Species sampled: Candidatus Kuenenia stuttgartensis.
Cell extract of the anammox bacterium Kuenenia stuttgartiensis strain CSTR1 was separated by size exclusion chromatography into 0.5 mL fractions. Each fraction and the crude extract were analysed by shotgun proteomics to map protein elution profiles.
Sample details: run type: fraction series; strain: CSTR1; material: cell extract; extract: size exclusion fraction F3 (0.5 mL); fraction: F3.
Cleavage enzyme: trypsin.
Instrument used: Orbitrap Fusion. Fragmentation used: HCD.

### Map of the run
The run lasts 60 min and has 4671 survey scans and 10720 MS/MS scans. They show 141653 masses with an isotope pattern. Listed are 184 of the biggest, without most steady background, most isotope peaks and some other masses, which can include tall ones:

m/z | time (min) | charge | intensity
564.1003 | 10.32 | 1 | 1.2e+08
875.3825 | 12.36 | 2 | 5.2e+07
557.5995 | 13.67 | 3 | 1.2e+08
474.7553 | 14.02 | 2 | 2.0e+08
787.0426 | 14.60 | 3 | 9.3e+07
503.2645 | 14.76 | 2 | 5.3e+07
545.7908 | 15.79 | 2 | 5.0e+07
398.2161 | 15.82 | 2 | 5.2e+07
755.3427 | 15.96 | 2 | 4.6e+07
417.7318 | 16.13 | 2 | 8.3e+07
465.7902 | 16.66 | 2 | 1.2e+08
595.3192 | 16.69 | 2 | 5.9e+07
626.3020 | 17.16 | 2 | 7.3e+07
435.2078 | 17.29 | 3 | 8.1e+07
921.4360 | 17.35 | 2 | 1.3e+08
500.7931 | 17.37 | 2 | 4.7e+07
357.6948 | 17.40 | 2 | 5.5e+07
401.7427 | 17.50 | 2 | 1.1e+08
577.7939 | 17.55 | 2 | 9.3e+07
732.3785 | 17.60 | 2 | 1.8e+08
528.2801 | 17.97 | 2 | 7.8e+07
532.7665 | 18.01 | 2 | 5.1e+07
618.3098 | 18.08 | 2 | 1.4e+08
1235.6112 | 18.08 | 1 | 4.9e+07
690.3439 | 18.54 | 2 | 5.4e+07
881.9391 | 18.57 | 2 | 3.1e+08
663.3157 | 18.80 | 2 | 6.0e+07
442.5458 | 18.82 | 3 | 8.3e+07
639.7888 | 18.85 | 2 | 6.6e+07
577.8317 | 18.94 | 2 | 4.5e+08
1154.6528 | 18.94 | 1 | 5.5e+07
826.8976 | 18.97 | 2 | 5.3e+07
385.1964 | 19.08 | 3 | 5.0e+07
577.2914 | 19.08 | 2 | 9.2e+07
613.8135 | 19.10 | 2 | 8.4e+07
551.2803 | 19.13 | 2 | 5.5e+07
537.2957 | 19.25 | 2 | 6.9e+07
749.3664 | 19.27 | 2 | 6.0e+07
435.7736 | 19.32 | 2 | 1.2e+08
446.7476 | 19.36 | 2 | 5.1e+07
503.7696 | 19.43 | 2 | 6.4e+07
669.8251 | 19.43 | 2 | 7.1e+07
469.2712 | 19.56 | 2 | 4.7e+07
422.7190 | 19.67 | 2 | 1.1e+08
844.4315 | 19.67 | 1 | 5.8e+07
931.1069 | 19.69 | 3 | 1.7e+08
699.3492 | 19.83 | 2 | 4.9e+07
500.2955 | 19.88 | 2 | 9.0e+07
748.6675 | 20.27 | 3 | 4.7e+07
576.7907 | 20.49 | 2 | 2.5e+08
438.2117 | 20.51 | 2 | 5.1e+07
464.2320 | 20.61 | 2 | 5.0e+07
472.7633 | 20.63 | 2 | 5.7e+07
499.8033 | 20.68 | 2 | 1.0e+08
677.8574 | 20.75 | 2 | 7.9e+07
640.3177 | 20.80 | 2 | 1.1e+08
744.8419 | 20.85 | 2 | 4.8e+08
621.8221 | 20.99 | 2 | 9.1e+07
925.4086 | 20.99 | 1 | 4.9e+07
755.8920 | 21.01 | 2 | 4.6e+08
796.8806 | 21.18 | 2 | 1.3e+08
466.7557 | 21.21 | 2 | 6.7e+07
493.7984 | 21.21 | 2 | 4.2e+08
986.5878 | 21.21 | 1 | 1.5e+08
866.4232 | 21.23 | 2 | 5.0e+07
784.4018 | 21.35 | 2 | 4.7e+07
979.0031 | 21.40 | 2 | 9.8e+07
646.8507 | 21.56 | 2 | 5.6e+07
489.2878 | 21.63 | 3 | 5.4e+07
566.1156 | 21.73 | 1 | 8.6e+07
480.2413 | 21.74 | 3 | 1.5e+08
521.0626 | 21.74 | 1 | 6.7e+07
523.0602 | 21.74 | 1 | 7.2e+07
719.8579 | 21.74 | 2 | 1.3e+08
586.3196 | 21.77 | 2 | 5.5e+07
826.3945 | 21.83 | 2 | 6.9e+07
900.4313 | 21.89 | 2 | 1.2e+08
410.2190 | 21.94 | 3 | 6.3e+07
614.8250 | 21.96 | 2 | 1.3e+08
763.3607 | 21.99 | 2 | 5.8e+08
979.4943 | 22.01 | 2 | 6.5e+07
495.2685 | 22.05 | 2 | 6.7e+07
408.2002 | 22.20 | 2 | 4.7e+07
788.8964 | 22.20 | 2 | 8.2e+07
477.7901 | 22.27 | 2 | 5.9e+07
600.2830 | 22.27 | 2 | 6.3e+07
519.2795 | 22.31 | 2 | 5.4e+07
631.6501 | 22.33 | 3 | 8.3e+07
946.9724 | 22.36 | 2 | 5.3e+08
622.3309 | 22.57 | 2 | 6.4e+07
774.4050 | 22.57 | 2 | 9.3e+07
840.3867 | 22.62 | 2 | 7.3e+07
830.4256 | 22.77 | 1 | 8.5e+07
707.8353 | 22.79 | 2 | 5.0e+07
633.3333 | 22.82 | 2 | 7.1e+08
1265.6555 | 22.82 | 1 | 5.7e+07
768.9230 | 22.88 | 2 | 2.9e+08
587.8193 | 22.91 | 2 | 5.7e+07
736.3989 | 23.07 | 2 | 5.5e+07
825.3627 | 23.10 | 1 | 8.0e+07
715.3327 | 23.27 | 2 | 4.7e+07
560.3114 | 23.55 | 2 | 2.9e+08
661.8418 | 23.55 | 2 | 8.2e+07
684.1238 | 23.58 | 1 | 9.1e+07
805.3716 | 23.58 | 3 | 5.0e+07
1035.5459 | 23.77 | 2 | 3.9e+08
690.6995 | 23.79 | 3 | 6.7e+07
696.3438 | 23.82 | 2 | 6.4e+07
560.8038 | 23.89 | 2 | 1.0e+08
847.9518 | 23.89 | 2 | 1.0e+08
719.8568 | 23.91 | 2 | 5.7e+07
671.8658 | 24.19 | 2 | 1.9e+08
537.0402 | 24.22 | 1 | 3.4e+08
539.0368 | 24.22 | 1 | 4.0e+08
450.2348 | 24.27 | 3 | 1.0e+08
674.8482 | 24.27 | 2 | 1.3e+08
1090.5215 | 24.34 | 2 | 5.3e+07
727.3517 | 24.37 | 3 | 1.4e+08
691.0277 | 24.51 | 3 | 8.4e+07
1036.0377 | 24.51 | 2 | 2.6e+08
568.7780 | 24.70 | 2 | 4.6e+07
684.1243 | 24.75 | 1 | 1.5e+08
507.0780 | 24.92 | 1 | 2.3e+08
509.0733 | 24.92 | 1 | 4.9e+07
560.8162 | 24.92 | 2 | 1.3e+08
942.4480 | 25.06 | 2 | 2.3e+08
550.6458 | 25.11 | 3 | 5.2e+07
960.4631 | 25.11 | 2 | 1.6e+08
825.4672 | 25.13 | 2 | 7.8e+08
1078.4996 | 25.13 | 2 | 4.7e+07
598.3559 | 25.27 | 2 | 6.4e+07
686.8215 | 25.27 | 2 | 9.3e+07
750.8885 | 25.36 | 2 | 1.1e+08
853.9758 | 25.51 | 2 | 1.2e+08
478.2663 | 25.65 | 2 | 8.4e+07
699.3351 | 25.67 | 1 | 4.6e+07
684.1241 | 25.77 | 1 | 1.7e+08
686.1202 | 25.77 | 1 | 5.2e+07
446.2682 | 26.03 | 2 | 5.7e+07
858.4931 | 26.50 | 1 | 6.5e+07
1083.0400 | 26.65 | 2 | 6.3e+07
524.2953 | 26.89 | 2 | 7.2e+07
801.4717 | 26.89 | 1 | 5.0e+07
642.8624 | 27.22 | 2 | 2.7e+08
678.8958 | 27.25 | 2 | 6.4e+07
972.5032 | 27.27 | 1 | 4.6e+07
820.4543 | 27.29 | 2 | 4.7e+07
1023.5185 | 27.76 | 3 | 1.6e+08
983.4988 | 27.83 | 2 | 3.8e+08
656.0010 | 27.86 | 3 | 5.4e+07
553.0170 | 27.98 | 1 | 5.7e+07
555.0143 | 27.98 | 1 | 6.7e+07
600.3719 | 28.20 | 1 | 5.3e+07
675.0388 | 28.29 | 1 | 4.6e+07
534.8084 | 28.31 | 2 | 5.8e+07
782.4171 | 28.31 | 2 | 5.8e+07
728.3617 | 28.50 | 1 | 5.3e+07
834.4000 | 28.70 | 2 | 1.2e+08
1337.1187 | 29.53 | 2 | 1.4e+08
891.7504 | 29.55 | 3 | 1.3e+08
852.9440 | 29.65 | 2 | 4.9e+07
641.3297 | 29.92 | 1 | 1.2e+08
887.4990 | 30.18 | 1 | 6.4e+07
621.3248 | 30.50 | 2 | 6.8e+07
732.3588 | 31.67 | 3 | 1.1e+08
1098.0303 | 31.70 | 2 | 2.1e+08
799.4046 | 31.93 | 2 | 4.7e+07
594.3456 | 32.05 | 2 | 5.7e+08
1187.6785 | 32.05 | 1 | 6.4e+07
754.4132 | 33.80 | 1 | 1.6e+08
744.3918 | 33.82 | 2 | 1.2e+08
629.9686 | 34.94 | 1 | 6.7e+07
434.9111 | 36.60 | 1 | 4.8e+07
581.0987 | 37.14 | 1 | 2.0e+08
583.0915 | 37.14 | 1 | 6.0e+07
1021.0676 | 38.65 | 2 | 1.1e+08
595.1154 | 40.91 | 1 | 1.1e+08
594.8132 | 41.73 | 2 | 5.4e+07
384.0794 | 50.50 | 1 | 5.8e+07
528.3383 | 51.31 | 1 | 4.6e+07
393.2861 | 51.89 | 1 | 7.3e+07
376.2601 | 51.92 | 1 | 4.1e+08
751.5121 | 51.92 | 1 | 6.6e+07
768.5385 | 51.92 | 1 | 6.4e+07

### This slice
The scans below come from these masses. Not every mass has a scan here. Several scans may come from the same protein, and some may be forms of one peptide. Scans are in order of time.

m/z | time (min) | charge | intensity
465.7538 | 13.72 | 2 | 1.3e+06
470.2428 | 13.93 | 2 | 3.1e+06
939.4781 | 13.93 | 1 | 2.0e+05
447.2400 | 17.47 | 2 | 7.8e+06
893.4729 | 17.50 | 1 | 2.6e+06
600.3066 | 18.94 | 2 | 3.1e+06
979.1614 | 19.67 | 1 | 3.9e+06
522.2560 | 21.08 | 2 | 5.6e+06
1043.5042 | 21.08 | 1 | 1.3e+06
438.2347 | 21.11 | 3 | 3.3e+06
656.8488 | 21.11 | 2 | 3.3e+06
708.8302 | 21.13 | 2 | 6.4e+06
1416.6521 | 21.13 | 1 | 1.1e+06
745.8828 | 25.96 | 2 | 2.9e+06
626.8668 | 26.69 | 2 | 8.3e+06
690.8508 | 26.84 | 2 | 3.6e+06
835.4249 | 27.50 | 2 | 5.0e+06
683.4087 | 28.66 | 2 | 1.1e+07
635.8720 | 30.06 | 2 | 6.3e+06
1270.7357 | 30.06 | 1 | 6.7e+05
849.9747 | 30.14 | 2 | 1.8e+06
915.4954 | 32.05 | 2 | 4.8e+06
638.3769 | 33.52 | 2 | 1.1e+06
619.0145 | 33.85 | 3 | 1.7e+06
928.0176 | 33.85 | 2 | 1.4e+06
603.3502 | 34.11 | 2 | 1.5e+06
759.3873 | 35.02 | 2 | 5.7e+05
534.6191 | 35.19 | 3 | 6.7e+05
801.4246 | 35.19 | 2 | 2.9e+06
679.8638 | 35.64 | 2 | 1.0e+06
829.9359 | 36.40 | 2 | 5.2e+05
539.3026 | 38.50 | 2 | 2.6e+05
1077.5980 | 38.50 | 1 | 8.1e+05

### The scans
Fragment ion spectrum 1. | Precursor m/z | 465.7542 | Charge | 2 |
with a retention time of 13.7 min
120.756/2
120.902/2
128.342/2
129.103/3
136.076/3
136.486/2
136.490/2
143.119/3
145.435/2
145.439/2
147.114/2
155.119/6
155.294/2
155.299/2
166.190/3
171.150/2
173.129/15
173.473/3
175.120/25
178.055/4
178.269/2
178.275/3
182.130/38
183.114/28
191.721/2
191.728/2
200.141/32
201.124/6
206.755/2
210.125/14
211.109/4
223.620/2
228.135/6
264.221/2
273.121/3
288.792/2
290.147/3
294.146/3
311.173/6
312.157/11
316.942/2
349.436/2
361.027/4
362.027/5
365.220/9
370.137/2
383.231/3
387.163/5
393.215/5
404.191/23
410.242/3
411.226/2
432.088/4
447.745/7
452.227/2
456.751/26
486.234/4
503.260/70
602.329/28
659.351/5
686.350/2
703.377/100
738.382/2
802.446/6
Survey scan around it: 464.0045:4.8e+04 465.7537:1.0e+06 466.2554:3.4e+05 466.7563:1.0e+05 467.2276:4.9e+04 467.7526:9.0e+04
Leading candidate: QVTVVNDR 99%
Protein: DNA-directed RNA polymerase subunit beta' (rpoC, Q1Q127, Kuenenia stuttgartiensis)
Fragment matches: 173.129 is int. VT-CO, 175.120 is y1, 183.114 is int. VT-H2O, 200.141 is a2, 201.124 is int. VT, 210.125 is b2-H2O, 211.109 is b2-NH3, 228.135 is b2, 273.121 is y2-NH3, 290.147 is y2, 311.173 is b3-H2O, 312.157 is b3-NH3, 387.163 is y3-NH3, 393.215 is y7-NH3++, 404.191 is y3, 410.242 is b4-H2O, 411.226 is b4-NH3, 456.751 is precursor-H2O++, 486.234 is y4-NH3, 503.260 is y4, 602.329 is y5, 686.350 is y6-NH3, 703.377 is y6, 738.382 is b7-H2O, 802.446 is y7

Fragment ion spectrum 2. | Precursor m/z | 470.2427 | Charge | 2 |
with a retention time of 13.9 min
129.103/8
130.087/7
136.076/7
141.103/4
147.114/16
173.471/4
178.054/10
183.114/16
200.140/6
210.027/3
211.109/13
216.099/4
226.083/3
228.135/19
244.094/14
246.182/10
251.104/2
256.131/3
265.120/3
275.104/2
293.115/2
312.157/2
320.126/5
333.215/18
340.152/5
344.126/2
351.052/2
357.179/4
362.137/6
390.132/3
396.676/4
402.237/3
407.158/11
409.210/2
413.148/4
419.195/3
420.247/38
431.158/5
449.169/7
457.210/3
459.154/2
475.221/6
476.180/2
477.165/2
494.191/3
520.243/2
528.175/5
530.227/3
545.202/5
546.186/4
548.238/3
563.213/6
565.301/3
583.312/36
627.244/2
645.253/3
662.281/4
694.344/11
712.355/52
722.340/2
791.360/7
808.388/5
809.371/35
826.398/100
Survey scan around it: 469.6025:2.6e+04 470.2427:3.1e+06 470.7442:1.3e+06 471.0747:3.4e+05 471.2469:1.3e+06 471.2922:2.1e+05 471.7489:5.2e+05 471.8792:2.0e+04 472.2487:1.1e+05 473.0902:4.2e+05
Leading candidate: INEYSSVK 99%
Protein: DNA-directed RNA polymerase subunit beta' (rpoC, Q1Q127, Kuenenia stuttgartiensis)
Fragment matches: 129.103 is y1-H2O, 130.087 is y1-NH3, 136.076 is immonium Y, 147.114 is y1, 200.140 is a2, 211.109 is b2-NH3, 216.099 is int. NE-CO, 226.083 is int. NE-H2O, 228.135 is b2, 244.094 is int. NE, 246.182 is y2, 251.104 is int. YS, 265.120 is int. EY-CO, 275.104 is int. EY-H2O, 293.115 is int. EY, 333.215 is y3, 340.152 is b3-NH3, 357.179 is b3, 402.237 is y4-H2O, 407.158 is int. NEY, 420.247 is y4, 494.191 is int. NEYS, 520.243 is b4, 565.301 is y5-H2O, 583.312 is y5, 694.344 is y6-H2O, 712.355 is y6, 808.388 is y7-H2O, 809.371 is y7-NH3, 826.398 is y7

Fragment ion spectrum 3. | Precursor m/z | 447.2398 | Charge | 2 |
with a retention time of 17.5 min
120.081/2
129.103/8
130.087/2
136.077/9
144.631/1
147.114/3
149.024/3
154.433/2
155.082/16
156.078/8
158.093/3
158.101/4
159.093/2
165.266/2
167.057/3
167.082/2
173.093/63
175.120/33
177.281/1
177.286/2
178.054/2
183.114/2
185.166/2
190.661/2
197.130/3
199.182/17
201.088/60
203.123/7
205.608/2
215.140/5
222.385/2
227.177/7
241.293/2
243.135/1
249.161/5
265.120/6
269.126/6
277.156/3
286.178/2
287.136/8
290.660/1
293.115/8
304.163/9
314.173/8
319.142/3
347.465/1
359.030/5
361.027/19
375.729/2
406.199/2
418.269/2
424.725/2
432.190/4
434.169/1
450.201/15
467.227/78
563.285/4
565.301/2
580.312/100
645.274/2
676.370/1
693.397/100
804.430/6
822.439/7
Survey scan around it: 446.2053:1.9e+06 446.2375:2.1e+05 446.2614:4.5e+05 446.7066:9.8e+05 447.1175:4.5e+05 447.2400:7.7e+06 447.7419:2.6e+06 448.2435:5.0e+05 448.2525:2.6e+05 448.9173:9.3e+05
Leading candidate: AEIIYER 99%
Protein: DNA-directed RNA polymerase subunit beta' (rpoC, Q1Q127, Kuenenia stuttgartiensis)
Fragment matches: 136.077 is immonium Y, 158.093 is y1-NH3, 173.093 is a2, 175.120 is y1, 199.182 is int. II-CO, 201.088 is b2, 215.140 is int. EI-CO, 227.177 is int. II, 243.135 is int. EI, 249.161 is int. IY-CO, 265.120 is int. YE-CO, 277.156 is int. IY, 286.178 is a3, 287.136 is y2-NH3, 290.660 is y4++, 293.115 is int. YE, 304.163 is y2, 314.173 is b3, 406.199 is int. IYE, 450.201 is y3-NH3, 467.227 is y3, 563.285 is y4-NH3, 580.312 is y4, 676.370 is y5-NH3, 693.397 is y5, 804.430 is y6-H2O, 822.439 is y6

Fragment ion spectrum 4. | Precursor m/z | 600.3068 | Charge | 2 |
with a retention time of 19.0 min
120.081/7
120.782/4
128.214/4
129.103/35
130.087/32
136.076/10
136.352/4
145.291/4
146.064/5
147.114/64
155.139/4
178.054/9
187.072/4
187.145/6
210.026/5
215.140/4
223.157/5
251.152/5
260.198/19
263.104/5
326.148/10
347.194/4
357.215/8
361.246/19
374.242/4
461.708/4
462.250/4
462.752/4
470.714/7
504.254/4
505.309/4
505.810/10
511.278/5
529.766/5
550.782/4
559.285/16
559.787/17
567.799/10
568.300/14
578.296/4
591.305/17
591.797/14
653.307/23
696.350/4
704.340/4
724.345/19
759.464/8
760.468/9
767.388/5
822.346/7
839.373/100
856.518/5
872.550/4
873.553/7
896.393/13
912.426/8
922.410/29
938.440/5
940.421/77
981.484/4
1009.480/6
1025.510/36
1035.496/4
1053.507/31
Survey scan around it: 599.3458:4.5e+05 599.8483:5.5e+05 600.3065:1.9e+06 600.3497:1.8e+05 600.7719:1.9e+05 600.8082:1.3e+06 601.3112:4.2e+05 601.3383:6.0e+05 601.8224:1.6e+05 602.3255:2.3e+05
Leading candidate: REFGYADTIK 99%
Protein: DNA-directed RNA polymerase subunit beta' (rpoC, Q1Q127, Kuenenia stuttgartiensis)
Fragment matches: 120.081 is immonium F, 129.103 is y1-H2O, 130.087 is y1-NH3, 136.076 is immonium Y, 147.114 is y1, 187.072 is int. AD, 187.145 is int. TI-CO, 215.140 is int. TI, 260.198 is y2, 361.246 is y3, 461.708 is b8-H2O++, 470.714 is b8++, 591.305 is precursor-H2O++, 591.797 is precursor-NH3++, 653.307 is b5, 696.350 is a6, 724.345 is b6, 822.346 is b7-NH3, 839.373 is b7, 912.426 is a8, 922.410 is b8-H2O, 940.421 is b8, 1025.510 is a9, 1035.496 is b9-H2O, 1053.507 is b9

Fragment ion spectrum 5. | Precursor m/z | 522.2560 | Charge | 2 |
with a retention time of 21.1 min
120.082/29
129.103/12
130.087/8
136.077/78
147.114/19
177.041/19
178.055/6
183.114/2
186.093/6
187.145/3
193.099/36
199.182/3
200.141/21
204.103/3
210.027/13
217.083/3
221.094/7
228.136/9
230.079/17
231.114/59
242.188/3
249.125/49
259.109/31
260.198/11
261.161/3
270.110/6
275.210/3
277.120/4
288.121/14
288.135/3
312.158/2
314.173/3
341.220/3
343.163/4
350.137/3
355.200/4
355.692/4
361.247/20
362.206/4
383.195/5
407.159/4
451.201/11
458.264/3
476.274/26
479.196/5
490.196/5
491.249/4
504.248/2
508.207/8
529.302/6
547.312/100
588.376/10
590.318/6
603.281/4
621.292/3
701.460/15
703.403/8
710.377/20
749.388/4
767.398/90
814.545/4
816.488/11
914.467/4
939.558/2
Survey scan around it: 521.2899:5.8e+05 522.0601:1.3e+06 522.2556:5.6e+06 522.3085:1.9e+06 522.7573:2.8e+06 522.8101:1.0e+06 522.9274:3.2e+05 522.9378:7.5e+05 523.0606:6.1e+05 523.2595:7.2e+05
Against scan 4, the neutral mass is about 156.10 Da lighter. The peaks in common include scan 4's y1, y2 and y3.
Leading candidate: EFGYADTIK 99%
Protein: DNA-directed RNA polymerase subunit beta' (rpoC, Q1Q127, Kuenenia stuttgartiensis)
Fragment matches: 120.082 is immonium F, 129.103 is y1-H2O, 130.087 is y1-NH3, 136.077 is immonium Y, 147.114 is y1, 193.099 is int. GY-CO, 217.083 is int. DT, 221.094 is int. GY, 242.188 is y2-H2O, 249.125 is a2, 259.109 is b2-H2O, 260.198 is y2, 270.110 is int. ADT-H2O, 277.120 is b2, 288.121 is int. ADT, 350.137 is int. YAD, 355.692 is y6++, 361.247 is y3, 407.159 is int. GYAD, 458.264 is y4-H2O, 476.274 is y4, 479.196 is b4-H2O, 529.302 is y5-H2O, 547.312 is y5, 710.377 is y6, 749.388 is y7-H2O, 767.398 is y7, 914.467 is y8

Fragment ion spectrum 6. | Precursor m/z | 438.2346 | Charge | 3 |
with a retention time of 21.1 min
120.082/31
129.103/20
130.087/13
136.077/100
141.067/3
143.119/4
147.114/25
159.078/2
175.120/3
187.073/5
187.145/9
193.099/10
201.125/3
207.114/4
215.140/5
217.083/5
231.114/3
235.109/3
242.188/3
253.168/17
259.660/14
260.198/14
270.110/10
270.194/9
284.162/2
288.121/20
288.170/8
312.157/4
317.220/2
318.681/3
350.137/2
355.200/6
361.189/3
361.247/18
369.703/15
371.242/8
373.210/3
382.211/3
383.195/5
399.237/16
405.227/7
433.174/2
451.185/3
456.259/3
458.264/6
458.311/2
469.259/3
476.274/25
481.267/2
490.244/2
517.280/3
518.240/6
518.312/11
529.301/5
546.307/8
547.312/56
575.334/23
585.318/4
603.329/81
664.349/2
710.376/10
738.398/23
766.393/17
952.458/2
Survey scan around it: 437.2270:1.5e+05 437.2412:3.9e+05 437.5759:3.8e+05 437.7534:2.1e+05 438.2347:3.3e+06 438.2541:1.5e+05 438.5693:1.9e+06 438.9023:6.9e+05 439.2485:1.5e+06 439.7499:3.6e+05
Compared with scan 4, the neutral mass is about 113.08 Da heavier. The peaks in common include scan 4's y1, y2 and y3. Moved by the same mass: scan 4's b5 to 766.393 (b6 here), b7 to 952.458 (b8 here).
Leading candidate: LREFGYADTIK 99%
Protein: DNA-directed RNA polymerase subunit beta' (rpoC, Q1Q127, Kuenenia stuttgartiensis)
Fragment matches: 120.082 is immonium F, 129.103 is y1-H2O, 130.087 is y1-NH3, 136.077 is immonium Y, 147.114 is y1, 159.078 is int. AD-CO, 187.073 is int. AD, 187.145 is int. TI-CO, 207.114 is int. YA-CO, 215.140 is int. TI, 217.083 is int. DT, 235.109 is int. YA, 242.188 is y2-H2O, 253.168 is b2-NH3, 260.198 is y2, 270.110 is int. ADT-H2O, 270.194 is b2, 288.121 is int. ADT, 350.137 is int. YAD, 361.247 is y3, 371.242 is a3, 382.211 is b3-NH3, 399.237 is b3, 451.185 is int. YADT, 458.264 is y4-H2O, 476.274 is y4, 490.244 is int. REFG, 518.312 is a4, 529.301 is y5-H2O, 546.307 is b4, 547.312 is y5, 575.334 is a5, 585.318 is b5-H2O, 603.329 is b5, 710.376 is y6, 738.398 is a6, 766.393 is b6, 952.458 is b8

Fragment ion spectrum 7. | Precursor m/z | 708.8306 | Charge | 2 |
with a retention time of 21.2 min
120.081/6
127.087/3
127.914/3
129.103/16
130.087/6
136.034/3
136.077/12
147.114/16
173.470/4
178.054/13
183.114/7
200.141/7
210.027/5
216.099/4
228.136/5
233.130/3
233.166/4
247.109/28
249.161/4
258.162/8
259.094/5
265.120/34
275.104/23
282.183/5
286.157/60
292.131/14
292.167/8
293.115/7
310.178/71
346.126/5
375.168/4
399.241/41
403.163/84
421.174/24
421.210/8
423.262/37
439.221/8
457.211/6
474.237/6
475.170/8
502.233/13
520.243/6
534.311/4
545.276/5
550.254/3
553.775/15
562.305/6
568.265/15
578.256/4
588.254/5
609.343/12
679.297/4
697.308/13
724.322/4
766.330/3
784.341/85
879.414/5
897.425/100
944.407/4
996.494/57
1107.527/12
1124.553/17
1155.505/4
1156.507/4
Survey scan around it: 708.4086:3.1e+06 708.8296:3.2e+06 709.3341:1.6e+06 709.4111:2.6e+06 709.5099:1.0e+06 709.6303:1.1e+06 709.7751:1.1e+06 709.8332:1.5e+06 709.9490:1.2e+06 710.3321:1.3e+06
Leading candidate: EYQVLSEEEYK 99%
Protein: DNA-directed RNA polymerase subunit beta' (rpoC, Q1Q127, Kuenenia stuttgartiensis)
Fragment matches: 129.103 is y1-H2O, 130.087 is y1-NH3, 136.077 is immonium Y, 147.114 is y1, 200.141 is int. QV-CO, 228.136 is int. QV, 259.094 is int. EE, 265.120 is a2, 275.104 is b2-H2O, 292.131 is int. YQ, 292.167 is y2-H2O, 293.115 is b2, 310.178 is y2, 346.126 is int. SEE, 403.163 is b3-H2O, 421.174 is b3, 421.210 is y3-H2O, 439.221 is y3, 475.170 is int. SEEE, 502.233 is b4-H2O, 520.243 is b4, 550.254 is y4-H2O, 553.775 is y9-H2O++, 568.265 is y4, 679.297 is y5-H2O, 697.308 is y5, 766.330 is y6-H2O, 784.341 is y6, 879.414 is y7-H2O, 897.425 is y7, 996.494 is y8, 1107.527 is y9-NH3, 1124.553 is y9

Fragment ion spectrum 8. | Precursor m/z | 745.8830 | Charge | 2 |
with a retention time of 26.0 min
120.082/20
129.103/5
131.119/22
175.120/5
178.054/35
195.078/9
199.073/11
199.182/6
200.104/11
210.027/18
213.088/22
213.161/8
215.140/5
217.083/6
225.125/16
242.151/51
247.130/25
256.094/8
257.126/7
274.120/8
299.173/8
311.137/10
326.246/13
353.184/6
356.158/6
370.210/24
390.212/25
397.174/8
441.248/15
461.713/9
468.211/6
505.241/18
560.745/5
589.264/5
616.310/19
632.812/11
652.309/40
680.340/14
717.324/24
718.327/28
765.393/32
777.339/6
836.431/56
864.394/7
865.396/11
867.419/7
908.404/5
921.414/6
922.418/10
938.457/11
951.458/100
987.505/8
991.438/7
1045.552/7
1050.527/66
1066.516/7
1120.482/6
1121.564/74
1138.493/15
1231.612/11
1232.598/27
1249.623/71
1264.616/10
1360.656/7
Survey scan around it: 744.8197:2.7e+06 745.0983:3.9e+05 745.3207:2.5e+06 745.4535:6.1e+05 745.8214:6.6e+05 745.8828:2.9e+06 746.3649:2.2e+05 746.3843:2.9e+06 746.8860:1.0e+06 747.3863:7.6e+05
Leading candidate: LQQAVDALFDNTR 99%
Protein: DNA-directed RNA polymerase subunit beta' (rpoC, Q1Q127, Kuenenia stuttgartiensis)
Fragment matches: 120.082 is immonium F, 175.120 is y1, 200.104 is int. QA, 225.125 is b2-NH3, 242.151 is b2, 257.126 is int. QQ, 299.173 is int. QAV, 353.184 is b3-NH3, 370.210 is b3, 390.212 is y3, 441.248 is b4, 505.241 is y4, 616.310 is y11-H2O++, 652.309 is y5, 680.340 is y12-H2O++, 765.393 is y6, 836.431 is y7, 951.458 is y8, 1050.527 is y9, 1121.564 is y10, 1231.612 is y11-H2O, 1232.598 is y11-NH3, 1249.623 is y11, 1360.656 is y12-NH3

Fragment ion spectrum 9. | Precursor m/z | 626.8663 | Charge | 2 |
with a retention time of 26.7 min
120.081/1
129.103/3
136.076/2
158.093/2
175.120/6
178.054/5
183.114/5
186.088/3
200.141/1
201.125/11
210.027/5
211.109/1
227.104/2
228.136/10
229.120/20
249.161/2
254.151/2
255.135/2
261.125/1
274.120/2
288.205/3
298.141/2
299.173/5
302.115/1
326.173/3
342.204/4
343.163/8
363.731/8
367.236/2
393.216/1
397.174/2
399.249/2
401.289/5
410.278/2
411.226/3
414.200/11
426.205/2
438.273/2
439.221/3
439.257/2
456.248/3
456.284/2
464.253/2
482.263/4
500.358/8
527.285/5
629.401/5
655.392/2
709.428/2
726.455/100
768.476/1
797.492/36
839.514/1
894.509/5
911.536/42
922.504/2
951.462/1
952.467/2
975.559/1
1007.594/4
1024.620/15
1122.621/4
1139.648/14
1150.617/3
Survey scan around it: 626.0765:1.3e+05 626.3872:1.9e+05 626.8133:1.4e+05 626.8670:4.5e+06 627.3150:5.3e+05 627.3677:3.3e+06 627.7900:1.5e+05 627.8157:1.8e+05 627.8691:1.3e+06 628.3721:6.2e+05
Leading candidate: IDLNAPEVIIR 99%
Protein: DNA-directed RNA polymerase subunit beta' (rpoC, Q1Q127, Kuenenia stuttgartiensis)
Fragment matches: 158.093 is y1-NH3, 175.120 is y1, 186.088 is int. NA, 200.141 is int. LN-CO, 201.125 is a2, 211.109 is b2-H2O, 227.104 is int. PE, 228.136 is int. LN, 229.120 is b2, 288.205 is y2, 298.141 is int. APE, 299.173 is int. LNA, 326.173 is int. PEV, 342.204 is b3, 343.163 is int. DLN, 363.731 is y6++, 399.249 is y7++, 401.289 is y3, 414.200 is int. DLNA, 439.221 is b4-NH3, 439.257 is int. PEVI, 456.248 is b4, 500.358 is y4, 527.285 is b5, 629.401 is y5, 709.428 is y6-NH3, 726.455 is y6, 797.492 is y7, 894.509 is y8-NH3, 911.536 is y8, 1007.594 is y9-NH3, 1024.620 is y9, 1122.621 is y10-NH3, 1139.648 is y10

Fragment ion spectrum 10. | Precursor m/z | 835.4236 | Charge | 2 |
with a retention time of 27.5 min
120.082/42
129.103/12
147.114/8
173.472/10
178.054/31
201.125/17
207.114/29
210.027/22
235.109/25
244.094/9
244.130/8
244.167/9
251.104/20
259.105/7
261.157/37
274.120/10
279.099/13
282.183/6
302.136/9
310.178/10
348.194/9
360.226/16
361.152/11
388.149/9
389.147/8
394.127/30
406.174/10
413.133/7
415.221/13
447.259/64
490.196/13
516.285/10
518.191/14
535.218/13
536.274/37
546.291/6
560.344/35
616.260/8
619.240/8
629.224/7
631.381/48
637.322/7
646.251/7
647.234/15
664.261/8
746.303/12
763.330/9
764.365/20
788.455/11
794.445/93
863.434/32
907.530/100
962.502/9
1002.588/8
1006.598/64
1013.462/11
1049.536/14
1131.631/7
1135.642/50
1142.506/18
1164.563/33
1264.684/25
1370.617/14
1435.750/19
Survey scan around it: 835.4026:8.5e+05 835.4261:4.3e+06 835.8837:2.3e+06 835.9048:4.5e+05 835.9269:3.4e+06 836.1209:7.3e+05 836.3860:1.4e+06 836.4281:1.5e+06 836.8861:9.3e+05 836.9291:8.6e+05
Leading candidate: FSGNEEVIYALSVNK 99%
Protein: DNA-directed RNA polymerase subunit beta' (rpoC, Q1Q127, Kuenenia stuttgartiensis)
Fragment matches: 120.082 is immonium F, 129.103 is y1-H2O, 147.114 is y1, 201.125 is int. LS, 207.114 is a2, 235.109 is b2, 244.094 is int. NE, 244.130 is y2-NH3, 259.105 is int. SGN, 261.157 is y2, 274.120 is b3-H2O, 348.194 is int. IYA, 360.226 is y3, 388.149 is int. SGNE, 389.147 is b4-NH3, 406.174 is b4, 447.259 is y4, 518.191 is b5-NH3, 535.218 is b5, 560.344 is y5, 631.381 is y6, 646.251 is b6-H2O, 647.234 is b6-NH3, 664.261 is b6, 746.303 is b7-NH3, 763.330 is b7, 794.445 is y7, 907.530 is y8, 1006.598 is y9, 1135.642 is y10, 1264.684 is y11, 1435.750 is y13

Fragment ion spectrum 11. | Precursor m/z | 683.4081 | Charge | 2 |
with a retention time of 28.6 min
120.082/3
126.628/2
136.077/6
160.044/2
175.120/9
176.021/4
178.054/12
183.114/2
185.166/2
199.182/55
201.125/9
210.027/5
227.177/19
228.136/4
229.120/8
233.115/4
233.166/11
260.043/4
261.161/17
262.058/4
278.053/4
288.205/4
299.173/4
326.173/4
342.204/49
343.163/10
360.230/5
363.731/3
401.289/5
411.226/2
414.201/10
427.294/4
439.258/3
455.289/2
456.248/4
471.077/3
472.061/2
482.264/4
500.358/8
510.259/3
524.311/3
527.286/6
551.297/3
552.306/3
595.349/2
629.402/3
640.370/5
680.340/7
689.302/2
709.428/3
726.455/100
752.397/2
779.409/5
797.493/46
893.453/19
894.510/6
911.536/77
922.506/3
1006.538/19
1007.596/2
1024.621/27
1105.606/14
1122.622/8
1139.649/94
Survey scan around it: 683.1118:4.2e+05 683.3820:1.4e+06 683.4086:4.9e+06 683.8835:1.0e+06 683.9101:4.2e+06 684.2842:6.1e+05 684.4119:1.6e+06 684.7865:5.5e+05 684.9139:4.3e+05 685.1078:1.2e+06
Relative to scan 9, the neutral mass is about 113.08 Da heavier. The peaks in common include that scan's y4, y5, y6, y6++, y7, y8, y9 and y10. Shifted by that mass: that scan's b2 to 342.204 (b3 here), b3 to 455.289 (b4 here), b5 to 640.370 (b6 here).
Leading candidate: LIDLNAPEVIIR 99%
Protein: DNA-directed RNA polymerase subunit beta' (rpoC, Q1Q127, Kuenenia stuttgartiensis)
Fragment matches: 175.120 is y1, 199.182 is a2, 201.125 is int. ID-CO, 227.177 is b2, 228.136 is int. LN, 229.120 is int. ID, 288.205 is y2, 299.173 is int. LNA, 326.173 is int. PEV, 342.204 is b3, 343.163 is int. DLN, 363.731 is y6++, 401.289 is y3, 414.201 is int. DLNA, 427.294 is a4, 439.258 is int. PEVI, 455.289 is b4, 456.248 is int. IDLN, 500.358 is y4, 552.306 is b5-NH3, 629.402 is y5, 640.370 is b6, 709.428 is y6-NH3, 726.455 is y6, 797.493 is y7, 894.510 is y8-NH3, 911.536 is y8, 1007.596 is y9-NH3, 1024.621 is y9, 1122.622 is y10-NH3, 1139.649 is y10

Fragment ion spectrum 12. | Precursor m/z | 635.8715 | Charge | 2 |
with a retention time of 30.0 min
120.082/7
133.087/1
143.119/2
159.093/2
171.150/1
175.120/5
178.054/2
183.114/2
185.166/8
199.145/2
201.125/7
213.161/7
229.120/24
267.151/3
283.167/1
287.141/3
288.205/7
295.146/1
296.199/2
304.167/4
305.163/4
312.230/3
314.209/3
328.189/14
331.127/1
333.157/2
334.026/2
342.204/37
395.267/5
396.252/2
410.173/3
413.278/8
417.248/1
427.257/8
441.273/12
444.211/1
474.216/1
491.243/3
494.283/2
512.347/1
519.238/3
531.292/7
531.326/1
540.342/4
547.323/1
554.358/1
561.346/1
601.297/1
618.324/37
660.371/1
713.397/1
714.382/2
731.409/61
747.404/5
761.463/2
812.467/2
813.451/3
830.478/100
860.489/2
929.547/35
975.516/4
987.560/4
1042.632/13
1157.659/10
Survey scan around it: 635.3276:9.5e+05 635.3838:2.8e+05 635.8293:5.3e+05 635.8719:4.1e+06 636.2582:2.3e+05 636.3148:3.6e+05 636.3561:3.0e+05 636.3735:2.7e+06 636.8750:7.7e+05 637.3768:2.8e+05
Leading candidate: IDLVVLSNELR 99%
Protein: DNA-directed RNA polymerase subunit beta' (rpoC, Q1Q127, Kuenenia stuttgartiensis)
Fragment matches: 171.150 is int. VV-CO, 175.120 is y1, 185.166 is int. LV-CO, 199.145 is int. VV, 201.125 is a2, 213.161 is int. LV, 229.120 is b2, 288.205 is y2, 312.230 is int. LVV, 314.209 is a3, 328.189 is int. DLV, 331.127 is int. SNE, 342.204 is b3, 413.278 is a4, 417.248 is y3, 427.257 is int. DLVV, 441.273 is b4, 444.211 is int. LSNE, 512.347 is a5, 531.292 is y4, 540.342 is b5, 601.297 is y5-NH3, 618.324 is y5, 713.397 is y6-H2O, 714.382 is y6-NH3, 731.409 is y6, 812.467 is y7-H2O, 813.451 is y7-NH3, 830.478 is y7, 929.547 is y8, 1042.632 is y9, 1157.659 is y10
Looks chimeric with: FFDISELAATR, 2+, precursor 635.33. Ions: 295.146 is b2, 410.173 is b3, 531.326 is y5, 660.371 is y6, 747.404 is y7, 860.489 is y8, 975.516 is y9

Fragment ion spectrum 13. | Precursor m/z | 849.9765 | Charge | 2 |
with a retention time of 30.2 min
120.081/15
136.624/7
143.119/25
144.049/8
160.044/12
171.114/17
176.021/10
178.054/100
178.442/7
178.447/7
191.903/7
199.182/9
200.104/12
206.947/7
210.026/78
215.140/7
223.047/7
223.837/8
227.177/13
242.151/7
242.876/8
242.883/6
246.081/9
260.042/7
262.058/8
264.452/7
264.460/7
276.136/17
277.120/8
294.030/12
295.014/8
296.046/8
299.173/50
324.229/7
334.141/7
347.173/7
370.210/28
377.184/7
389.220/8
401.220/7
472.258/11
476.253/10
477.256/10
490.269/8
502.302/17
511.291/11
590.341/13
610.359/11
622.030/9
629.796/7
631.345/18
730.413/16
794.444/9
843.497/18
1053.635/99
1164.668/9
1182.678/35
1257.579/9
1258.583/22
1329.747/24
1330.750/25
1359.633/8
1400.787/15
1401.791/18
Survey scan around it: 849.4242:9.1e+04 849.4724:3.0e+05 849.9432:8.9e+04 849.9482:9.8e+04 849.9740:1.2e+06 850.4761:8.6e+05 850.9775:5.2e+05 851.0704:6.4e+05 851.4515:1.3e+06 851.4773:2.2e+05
Leading candidate: GIQAFEPILVEGNAIK 99%
Protein: DNA-directed RNA polymerase subunit beta' (rpoC, Q1Q127, Kuenenia stuttgartiensis)
Fragment matches: 120.081 is immonium F, 143.119 is a2, 171.114 is b2, 299.173 is b3, 324.229 is int. PIL, 347.173 is int. QAF, 370.210 is b4, 502.302 is y5, 631.345 is y6, 730.413 is y7, 843.497 is y8, 1053.635 is y10, 1164.668 is y11-H2O, 1182.678 is y11, 1329.747 is y12, 1330.750 is y12 13C, 1400.787 is y13, 1401.791 is y13 13C

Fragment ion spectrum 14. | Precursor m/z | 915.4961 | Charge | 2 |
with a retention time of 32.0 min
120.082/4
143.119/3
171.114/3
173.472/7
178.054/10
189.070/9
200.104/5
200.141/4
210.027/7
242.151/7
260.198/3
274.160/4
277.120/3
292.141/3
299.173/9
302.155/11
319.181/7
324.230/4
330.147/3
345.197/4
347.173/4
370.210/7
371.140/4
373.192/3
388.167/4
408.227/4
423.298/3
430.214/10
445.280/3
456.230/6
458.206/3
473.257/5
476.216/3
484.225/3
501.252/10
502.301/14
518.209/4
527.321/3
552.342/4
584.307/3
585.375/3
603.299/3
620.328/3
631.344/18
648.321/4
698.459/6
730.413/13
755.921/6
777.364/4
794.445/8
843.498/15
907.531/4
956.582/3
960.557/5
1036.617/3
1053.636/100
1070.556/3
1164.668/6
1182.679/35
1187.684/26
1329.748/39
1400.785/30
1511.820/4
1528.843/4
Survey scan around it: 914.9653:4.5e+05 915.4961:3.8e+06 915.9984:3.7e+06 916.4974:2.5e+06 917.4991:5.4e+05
Against scan 13, the neutral mass is about 131.04 Da heavier. Shared peaks include that scan's y5, y6, y7, y8, y10, y11, y12 and y13. Shifted by that mass: scan 13's b2 to 302.155 (b3 here), b3 to 430.214 (b4 here), b4 to 501.252 (b5 here).
Leading candidate: MGIQAFEPILVEGNAIK 99%
Protein: DNA-directed RNA polymerase subunit beta' (rpoC, Q1Q127, Kuenenia stuttgartiensis)
Fragment matches: 120.082 is immonium F, 143.119 is int. GI-CO, 171.114 is int. GI, 189.070 is b2, 200.104 is int. QA, 242.151 is int. IQ, 260.198 is y2, 274.160 is a3, 277.120 is int. FE, 299.173 is int. GIQ, 302.155 is b3, 324.230 is int. PIL, 347.173 is int. QAF, 370.210 is int. GIQA, 423.298 is int. PILV, 430.214 is b4, 445.280 is y4, 473.257 is a5, 476.216 is int. QAFE, 484.225 is b5-NH3, 501.252 is b5, 502.301 is y5, 527.321 is y10++, 552.342 is int. PILVE, 620.328 is a6, 631.344 is y6, 648.321 is b6, 730.413 is y7, 755.921 is y14-H2O++, 777.364 is b7, 843.498 is y8, 956.582 is y9, 1036.617 is y10-NH3, 1053.636 is y10, 1164.668 is y11-H2O, 1182.679 is y11, 1329.748 is y12, 1400.785 is y13, 1511.820 is y14-NH3, 1528.843 is y14

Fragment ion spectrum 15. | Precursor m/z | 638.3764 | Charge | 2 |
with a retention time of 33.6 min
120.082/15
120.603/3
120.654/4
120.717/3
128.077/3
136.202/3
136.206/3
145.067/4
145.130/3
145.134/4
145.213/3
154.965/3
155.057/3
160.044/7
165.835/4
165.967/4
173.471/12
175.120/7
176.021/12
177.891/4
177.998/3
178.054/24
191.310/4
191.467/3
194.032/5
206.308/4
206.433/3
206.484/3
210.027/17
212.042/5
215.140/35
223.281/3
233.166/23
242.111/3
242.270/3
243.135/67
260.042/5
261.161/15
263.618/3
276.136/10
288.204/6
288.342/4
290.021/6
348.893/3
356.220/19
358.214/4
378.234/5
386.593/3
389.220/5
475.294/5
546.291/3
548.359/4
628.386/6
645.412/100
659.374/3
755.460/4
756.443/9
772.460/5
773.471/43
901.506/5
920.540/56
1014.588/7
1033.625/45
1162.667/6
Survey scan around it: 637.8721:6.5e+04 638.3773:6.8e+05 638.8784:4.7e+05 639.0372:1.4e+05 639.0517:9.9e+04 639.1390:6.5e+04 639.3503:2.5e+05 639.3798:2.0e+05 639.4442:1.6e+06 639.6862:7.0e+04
Leading candidate: LELFQPFIIR 99%
Protein: DNA-directed RNA polymerase subunit beta' (rpoC, Q1Q127, Kuenenia stuttgartiensis)
Fragment matches: 120.082 is immonium F, 175.120 is y1, 215.140 is a2, 233.166 is int. LF-CO, 243.135 is b2, 261.161 is int. LF, 276.136 is int. FQ, 288.204 is y2, 356.220 is b3, 358.214 is int. PFI, 389.220 is int. LFQ, 548.359 is y4, 628.386 is y5-NH3, 645.412 is y5, 756.443 is y6-NH3, 773.471 is y6, 920.540 is y7, 1033.625 is y8, 1162.667 is y9

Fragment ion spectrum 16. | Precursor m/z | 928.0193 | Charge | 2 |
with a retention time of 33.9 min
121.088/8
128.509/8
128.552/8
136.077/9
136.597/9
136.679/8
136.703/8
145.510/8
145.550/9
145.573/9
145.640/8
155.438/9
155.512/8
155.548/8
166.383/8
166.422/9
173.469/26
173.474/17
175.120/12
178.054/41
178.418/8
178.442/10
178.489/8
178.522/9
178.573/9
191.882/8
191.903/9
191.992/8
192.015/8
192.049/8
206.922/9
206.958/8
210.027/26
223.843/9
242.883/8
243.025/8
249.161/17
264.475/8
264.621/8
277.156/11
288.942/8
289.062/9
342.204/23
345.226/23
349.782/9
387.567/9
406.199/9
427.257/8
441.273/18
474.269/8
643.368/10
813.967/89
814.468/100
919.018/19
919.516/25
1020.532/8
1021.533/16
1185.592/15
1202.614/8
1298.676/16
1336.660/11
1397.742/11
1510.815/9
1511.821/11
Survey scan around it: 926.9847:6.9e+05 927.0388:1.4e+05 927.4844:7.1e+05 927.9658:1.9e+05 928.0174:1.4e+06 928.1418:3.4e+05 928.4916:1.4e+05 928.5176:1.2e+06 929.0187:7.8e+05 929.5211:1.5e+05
Relative to scan 12, this peptide measures about 584.30 Da heavier. Recurring here: that scan's b3, b4 and y1. Shifted by that mass: scan 12's y5 to 1202.614 (y10 here).
Leading candidate: IDLVVLSNELREELGR 90%
Protein: DNA-directed RNA polymerase subunit beta' (rpoC, Q1Q127, Kuenenia stuttgartiensis)
Fragment matches: 175.120 is y1, 342.204 is b3, 345.226 is y3, 427.257 is int. DLVV, 441.273 is b4, 474.269 is y4, 813.967 is y14++, 814.468 is y14++ 13C, 919.018 is precursor-H2O++, 919.516 is precursor-NH3++, 1185.592 is y10-NH3, 1202.614 is y10, 1298.676 is y11-NH3, 1397.742 is y12-NH3, 1510.815 is b13, 1511.821 is b13 13C

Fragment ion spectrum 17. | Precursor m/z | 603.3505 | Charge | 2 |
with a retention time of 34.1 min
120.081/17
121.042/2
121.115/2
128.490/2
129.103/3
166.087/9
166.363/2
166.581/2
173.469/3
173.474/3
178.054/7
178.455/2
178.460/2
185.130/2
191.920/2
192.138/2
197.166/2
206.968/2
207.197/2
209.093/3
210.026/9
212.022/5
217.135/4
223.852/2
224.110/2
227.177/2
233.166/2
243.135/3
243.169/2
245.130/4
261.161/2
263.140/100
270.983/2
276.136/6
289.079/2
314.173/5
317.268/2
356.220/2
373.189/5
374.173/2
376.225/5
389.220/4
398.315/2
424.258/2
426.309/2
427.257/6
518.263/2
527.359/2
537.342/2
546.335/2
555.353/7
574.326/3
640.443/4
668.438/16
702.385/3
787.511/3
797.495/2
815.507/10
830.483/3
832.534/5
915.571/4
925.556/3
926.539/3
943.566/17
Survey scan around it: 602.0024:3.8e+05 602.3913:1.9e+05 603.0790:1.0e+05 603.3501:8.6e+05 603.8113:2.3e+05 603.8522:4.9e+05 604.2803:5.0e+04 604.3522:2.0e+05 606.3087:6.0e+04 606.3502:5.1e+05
Leading candidate: KIALELFQPF 99%
Protein: DNA-directed RNA polymerase subunit beta' (rpoC, Q1Q127, Kuenenia stuttgartiensis)
Fragment matches: 120.081 is immonium F, 166.087 is y1, 185.130 is int. IA, 233.166 is int. LF-CO, 243.135 is int. LE, 245.130 is y2-H2O, 261.161 is int. LF, 263.140 is y2, 276.136 is int. FQ, 314.173 is int. ALE, 356.220 is int. LEL, 373.189 is y3-H2O, 374.173 is y3-NH3, 389.220 is int. LFQ, 398.315 is a4, 426.309 is b4, 427.257 is int. IALE, 518.263 is int. ELFQ, 527.359 is a5, 537.342 is b5-H2O, 555.353 is b5, 640.443 is a6, 668.438 is b6, 787.511 is a7, 797.495 is b7-H2O, 815.507 is b7, 915.571 is a8, 925.556 is b8-H2O, 926.539 is b8-NH3, 943.566 is b8

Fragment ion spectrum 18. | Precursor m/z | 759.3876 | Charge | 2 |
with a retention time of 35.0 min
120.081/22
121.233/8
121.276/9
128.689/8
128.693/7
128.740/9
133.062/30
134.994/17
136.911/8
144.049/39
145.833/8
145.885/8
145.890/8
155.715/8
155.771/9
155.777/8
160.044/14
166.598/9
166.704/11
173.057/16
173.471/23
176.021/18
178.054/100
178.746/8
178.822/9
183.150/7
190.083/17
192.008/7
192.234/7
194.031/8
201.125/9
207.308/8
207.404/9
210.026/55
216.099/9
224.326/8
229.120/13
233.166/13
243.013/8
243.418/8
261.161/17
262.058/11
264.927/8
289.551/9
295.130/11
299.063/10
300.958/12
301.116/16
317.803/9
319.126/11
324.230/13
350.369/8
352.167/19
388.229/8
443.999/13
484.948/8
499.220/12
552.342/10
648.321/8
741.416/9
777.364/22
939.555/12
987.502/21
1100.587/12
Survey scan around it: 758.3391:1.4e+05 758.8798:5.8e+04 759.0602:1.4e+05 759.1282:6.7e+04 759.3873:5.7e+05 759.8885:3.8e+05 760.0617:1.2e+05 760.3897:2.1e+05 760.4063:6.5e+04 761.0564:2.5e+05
Compared with scan 14, this peptide measures about 312.22 Da lighter. Recurring here: scan 14's b6 and b7. Moved by the same mass: that scan's y4 to 133.062 (y1 here), y5 to 190.083 (y2 here), y6 to 319.126 (y3 here), y10 to 741.416 (y7 here).
Leading candidate: MGIQAFEPILVEGN 99%
Protein: DNA-directed RNA polymerase subunit beta' (rpoC, Q1Q127, Kuenenia stuttgartiensis)
Fragment matches: 120.081 is immonium F, 133.062 is y1, 173.057 is y2-NH3, 190.083 is y2, 301.116 is y3-H2O, 319.126 is y3, 324.230 is int. PIL, 552.342 is int. PILVE, 648.321 is b6, 741.416 is y7, 777.364 is b7, 987.502 is b9, 1100.587 is b10

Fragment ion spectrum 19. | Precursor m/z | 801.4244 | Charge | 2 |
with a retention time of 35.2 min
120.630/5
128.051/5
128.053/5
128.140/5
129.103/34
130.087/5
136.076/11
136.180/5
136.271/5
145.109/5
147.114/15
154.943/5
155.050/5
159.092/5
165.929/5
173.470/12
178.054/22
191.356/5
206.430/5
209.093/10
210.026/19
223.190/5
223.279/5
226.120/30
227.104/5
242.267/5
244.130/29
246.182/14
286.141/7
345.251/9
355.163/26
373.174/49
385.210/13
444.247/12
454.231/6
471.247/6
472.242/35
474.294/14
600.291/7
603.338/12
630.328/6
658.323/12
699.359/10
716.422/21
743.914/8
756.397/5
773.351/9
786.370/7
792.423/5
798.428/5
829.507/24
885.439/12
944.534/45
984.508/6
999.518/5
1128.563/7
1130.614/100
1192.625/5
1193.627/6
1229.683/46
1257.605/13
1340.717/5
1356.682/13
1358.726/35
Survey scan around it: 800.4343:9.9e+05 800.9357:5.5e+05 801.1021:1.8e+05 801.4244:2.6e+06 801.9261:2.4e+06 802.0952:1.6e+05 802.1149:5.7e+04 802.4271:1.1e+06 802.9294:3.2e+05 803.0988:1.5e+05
Leading candidate: DKEVWDILEEVVK 99%
Protein: DNA-directed RNA polymerase subunit beta' (rpoC, Q1Q127, Kuenenia stuttgartiensis)
Fragment matches: 129.103 is y1-H2O, 130.087 is y1-NH3, 147.114 is y1, 159.092 is immonium W, 226.120 is b2-H2O, 227.104 is b2-NH3, 244.130 is b2, 246.182 is y2, 345.251 is y3, 355.163 is b3-H2O, 373.174 is b3, 444.247 is a4, 454.231 is b4-H2O, 471.247 is int. DILE, 472.242 is b4, 474.294 is y4, 603.338 is y5, 630.328 is a5, 658.323 is b5, 716.422 is y6, 743.914 is y12++, 773.351 is b6, 792.423 is precursor-H2O++, 829.507 is y7, 944.534 is y8, 999.518 is b8, 1128.563 is b9, 1130.614 is y9, 1229.683 is y10, 1257.605 is b10, 1340.717 is y11-H2O, 1356.682 is b11, 1358.726 is y11

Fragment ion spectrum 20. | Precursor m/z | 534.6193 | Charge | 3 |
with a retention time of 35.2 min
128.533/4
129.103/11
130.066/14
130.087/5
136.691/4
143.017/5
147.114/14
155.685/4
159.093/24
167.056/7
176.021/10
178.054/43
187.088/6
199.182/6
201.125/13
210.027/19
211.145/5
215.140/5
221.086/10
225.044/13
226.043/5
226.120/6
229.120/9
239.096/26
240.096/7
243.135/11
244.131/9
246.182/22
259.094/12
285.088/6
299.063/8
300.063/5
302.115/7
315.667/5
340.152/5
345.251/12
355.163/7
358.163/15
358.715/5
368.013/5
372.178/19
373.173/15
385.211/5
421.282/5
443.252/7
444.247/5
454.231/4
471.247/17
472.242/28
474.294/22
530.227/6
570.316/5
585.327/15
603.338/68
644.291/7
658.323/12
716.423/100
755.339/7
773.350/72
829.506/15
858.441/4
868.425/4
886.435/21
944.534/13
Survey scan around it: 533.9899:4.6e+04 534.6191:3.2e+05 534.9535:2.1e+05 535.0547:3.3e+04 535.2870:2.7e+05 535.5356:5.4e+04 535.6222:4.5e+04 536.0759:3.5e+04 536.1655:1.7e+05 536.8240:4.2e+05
Same neutral mass as scan 19, at another charge and at about the same time. The peaks in common include that scan's y1, y2, y3, y4, y5, y6, y7 and y8.
Leading candidate: DKEVWDILEEVVK 99%
Protein: DNA-directed RNA polymerase subunit beta' (rpoC, Q1Q127, Kuenenia stuttgartiensis)
Fragment matches: 129.103 is y1-H2O, 130.087 is y1-NH3, 147.114 is y1, 159.093 is immonium W, 187.088 is b3++, 201.125 is int. EV-CO, 215.140 is int. LE-CO, 226.120 is b2-H2O, 229.120 is int. EV, 243.135 is int. LE, 244.131 is b2, 246.182 is y2, 259.094 is int. EE, 302.115 is int. WD, 340.152 is int. EEV-H2O, 345.251 is y3, 355.163 is b3-H2O, 358.163 is int. EEV, 358.715 is y6++, 372.178 is int. LEE, 373.173 is b3, 444.247 is a4, 454.231 is b4-H2O, 471.247 is int. DILE, 472.242 is b4, 474.294 is y4, 530.227 is int. EVWD, 585.327 is y5-H2O, 603.338 is y5, 658.323 is b5, 716.423 is y6, 755.339 is b6-H2O, 773.350 is b6, 829.506 is y7, 858.441 is a7, 868.425 is b7-H2O, 886.435 is b7, 944.534 is y8

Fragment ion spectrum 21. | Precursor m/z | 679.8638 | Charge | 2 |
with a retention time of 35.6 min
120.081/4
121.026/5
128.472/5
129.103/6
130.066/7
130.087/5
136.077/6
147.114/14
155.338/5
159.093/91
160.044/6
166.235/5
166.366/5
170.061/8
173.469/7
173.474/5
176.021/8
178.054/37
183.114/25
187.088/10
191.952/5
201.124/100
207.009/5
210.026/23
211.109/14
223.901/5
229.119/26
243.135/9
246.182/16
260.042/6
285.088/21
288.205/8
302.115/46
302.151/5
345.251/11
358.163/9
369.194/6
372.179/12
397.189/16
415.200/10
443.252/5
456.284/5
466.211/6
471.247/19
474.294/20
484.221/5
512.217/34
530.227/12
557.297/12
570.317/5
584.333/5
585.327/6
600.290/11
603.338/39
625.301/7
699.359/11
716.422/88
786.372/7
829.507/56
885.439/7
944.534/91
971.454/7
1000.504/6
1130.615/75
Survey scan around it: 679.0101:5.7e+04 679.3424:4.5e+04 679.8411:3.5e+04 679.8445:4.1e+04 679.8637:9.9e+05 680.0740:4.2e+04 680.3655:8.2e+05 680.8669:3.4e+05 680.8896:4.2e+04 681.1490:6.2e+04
Against scan 19, the neutral mass is about 243.12 Da lighter. Recurring here: scan 19's y2, y3, y4, y5, y6, y7, y8 and y9. Shifted by that mass: that scan's b4 to 229.119 (b2 here), b5 to 415.200 (b3 here), b6 to 530.227 (b4 here), b9 to 885.439 (b7 here).
Leading candidate: EVWDILEEVVK 99%
Protein: DNA-directed RNA polymerase subunit beta' (rpoC, Q1Q127, Kuenenia stuttgartiensis)
Fragment matches: 129.103 is y1-H2O, 130.087 is y1-NH3, 147.114 is y1, 159.093 is immonium W, 201.124 is a2, 211.109 is b2-H2O, 229.119 is b2, 243.135 is int. LE, 246.182 is y2, 302.115 is int. WD, 345.251 is y3, 358.163 is int. EEV, 372.179 is int. LEE, 397.189 is b3-H2O, 415.200 is b3, 456.284 is y4-H2O, 471.247 is int. DILE, 474.294 is y4, 512.217 is b4-H2O, 530.227 is b4, 557.297 is y9-NH3++, 585.327 is y5-H2O, 603.338 is y5, 625.301 is b5-H2O, 716.422 is y6, 829.507 is y7, 885.439 is b7, 944.534 is y8, 1130.615 is y9

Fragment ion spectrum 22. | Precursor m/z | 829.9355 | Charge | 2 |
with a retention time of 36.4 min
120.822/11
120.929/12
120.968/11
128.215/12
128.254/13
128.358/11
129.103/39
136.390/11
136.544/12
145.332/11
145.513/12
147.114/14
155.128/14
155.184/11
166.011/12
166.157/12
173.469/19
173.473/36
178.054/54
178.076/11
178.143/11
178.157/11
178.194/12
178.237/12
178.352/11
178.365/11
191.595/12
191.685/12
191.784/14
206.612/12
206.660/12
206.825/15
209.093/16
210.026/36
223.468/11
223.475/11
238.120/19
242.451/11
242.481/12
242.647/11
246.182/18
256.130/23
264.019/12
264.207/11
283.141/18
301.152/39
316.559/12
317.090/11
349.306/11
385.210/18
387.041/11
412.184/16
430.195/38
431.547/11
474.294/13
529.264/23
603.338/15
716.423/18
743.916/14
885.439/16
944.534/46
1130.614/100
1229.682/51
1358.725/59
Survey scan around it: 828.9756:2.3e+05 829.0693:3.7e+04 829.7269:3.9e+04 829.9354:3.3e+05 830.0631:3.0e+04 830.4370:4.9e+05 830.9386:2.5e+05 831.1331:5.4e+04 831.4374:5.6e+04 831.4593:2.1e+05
Against scan 20, this peptide measures about 57.02 Da heavier. Recurring here: scan 20's y1, y2, y4, y5, y6 and y8. Shifted by that mass: scan 20's b2 to 301.152, b3 to 430.195, b4 to 529.264.
Leading candidate: [Carbamidomethyl]-DKEVWDILEEVVK 85%
Protein: DNA-directed RNA polymerase subunit beta' (rpoC, Q1Q127, Kuenenia stuttgartiensis)
Fragment matches: 129.103 is y1-H2O, 147.114 is y1, 246.182 is y2, 283.141 is b2-H2O, 301.152 is b2, 412.184 is b3-H2O, 430.195 is b3, 474.294 is y4, 529.264 is b4, 603.338 is y5, 716.423 is y6, 743.916 is y12++, 944.534 is y8, 1130.614 is y9, 1229.682 is y10, 1358.725 is y11

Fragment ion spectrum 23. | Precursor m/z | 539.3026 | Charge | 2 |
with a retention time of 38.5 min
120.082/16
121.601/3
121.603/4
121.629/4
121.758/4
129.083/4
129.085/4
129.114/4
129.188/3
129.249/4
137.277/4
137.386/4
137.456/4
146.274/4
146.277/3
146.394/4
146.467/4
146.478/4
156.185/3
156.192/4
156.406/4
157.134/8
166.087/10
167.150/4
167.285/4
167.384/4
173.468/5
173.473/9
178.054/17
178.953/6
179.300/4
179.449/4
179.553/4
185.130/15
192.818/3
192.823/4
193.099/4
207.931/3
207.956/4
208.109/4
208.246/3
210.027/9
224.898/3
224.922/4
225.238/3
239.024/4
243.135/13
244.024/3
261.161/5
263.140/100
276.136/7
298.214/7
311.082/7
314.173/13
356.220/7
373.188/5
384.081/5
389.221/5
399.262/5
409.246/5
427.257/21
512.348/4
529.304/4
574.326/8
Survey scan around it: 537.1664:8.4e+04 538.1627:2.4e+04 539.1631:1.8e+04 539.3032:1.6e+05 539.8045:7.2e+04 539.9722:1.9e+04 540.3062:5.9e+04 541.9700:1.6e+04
Compared with scan 17, this peptide measures about 128.10 Da lighter. The peaks in common include scan 17's y1 and y2. Moved by the same mass: scan 17's b4 to 298.214 (b3 here), b5 to 427.257 (b4 here).
Leading candidate: IALELFQPF 95%
Protein: DNA-directed RNA polymerase subunit beta' (rpoC, Q1Q127, Kuenenia stuttgartiensis)
Fragment matches: 120.082 is immonium F, 157.134 is a2, 166.087 is y1, 185.130 is b2, 263.140 is y2, 298.214 is b3, 314.173 is int. ALE, 356.220 is int. LEL, 373.188 is y3-H2O, 389.221 is int. LFQ, 399.262 is a4, 409.246 is b4-H2O, 427.257 is b4

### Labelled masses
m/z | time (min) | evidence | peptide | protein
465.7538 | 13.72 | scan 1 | QVTVVNDR | rpoC
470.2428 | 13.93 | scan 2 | INEYSSVK | rpoC
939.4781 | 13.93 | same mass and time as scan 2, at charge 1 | INEYSSVK | rpoC
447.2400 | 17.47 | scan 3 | AEIIYER | rpoC
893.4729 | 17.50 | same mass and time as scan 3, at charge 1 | AEIIYER | rpoC
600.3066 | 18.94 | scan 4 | REFGYADTIK | rpoC
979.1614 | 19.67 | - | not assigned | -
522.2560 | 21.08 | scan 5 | EFGYADTIK | rpoC
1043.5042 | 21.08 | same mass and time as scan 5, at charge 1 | EFGYADTIK | rpoC
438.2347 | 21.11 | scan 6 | LREFGYADTIK | rpoC
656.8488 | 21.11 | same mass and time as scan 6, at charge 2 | LREFGYADTIK | rpoC
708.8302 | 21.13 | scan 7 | EYQVLSEEEYK | rpoC
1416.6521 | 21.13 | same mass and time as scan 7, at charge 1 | EYQVLSEEEYK | rpoC
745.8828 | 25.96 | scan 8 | LQQAVDALFDNTR | rpoC
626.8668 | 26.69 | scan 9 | IDLNAPEVIIR | rpoC
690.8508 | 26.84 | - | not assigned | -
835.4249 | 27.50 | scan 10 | FSGNEEVIYALSVNK | rpoC
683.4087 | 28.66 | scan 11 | LIDLNAPEVIIR | rpoC
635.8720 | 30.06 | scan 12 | IDLVVLSNELR | rpoC
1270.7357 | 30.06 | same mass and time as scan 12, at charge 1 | IDLVVLSNELR | rpoC
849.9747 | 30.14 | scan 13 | GIQAFEPILVEGNAIK | rpoC
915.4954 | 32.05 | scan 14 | MGIQAFEPILVEGNAIK | rpoC
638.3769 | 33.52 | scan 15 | LELFQPFIIR | rpoC
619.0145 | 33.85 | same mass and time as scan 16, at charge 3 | IDLVVLSNELREELGR | rpoC
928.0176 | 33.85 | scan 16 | IDLVVLSNELREELGR | rpoC
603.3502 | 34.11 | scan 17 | KIALELFQPF | rpoC
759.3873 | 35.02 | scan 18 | MGIQAFEPILVEGN | rpoC
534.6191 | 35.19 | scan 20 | DKEVWDILEEVVK | rpoC
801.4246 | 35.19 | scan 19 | DKEVWDILEEVVK | rpoC
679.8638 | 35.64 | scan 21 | EVWDILEEVVK | rpoC
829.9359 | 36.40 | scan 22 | [Carbamidomethyl]-DKEVWDILEEVVK | rpoC
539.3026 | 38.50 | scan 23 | IALELFQPF | rpoC
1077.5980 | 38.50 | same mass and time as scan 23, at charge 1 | IALELFQPF | rpoC

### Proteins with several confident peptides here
- Scans 1, 2, 3, 4, 5, 6, 7, 8, 9, 10, 11, 12, 13, 14, 15, 16, 17, 18, 19, 20, 21, 22 and 23: 21 peptides of DNA-directed RNA polymerase subunit beta' (rpoC, Q1Q127, Kuenenia stuttgartiensis). These scans cover residues 2-16, 151-161, 188-203, 278-289, 295-307, 367-379, 381-391, 401-413, 428-444, 524-538 and 551-558 of its 1369 residues.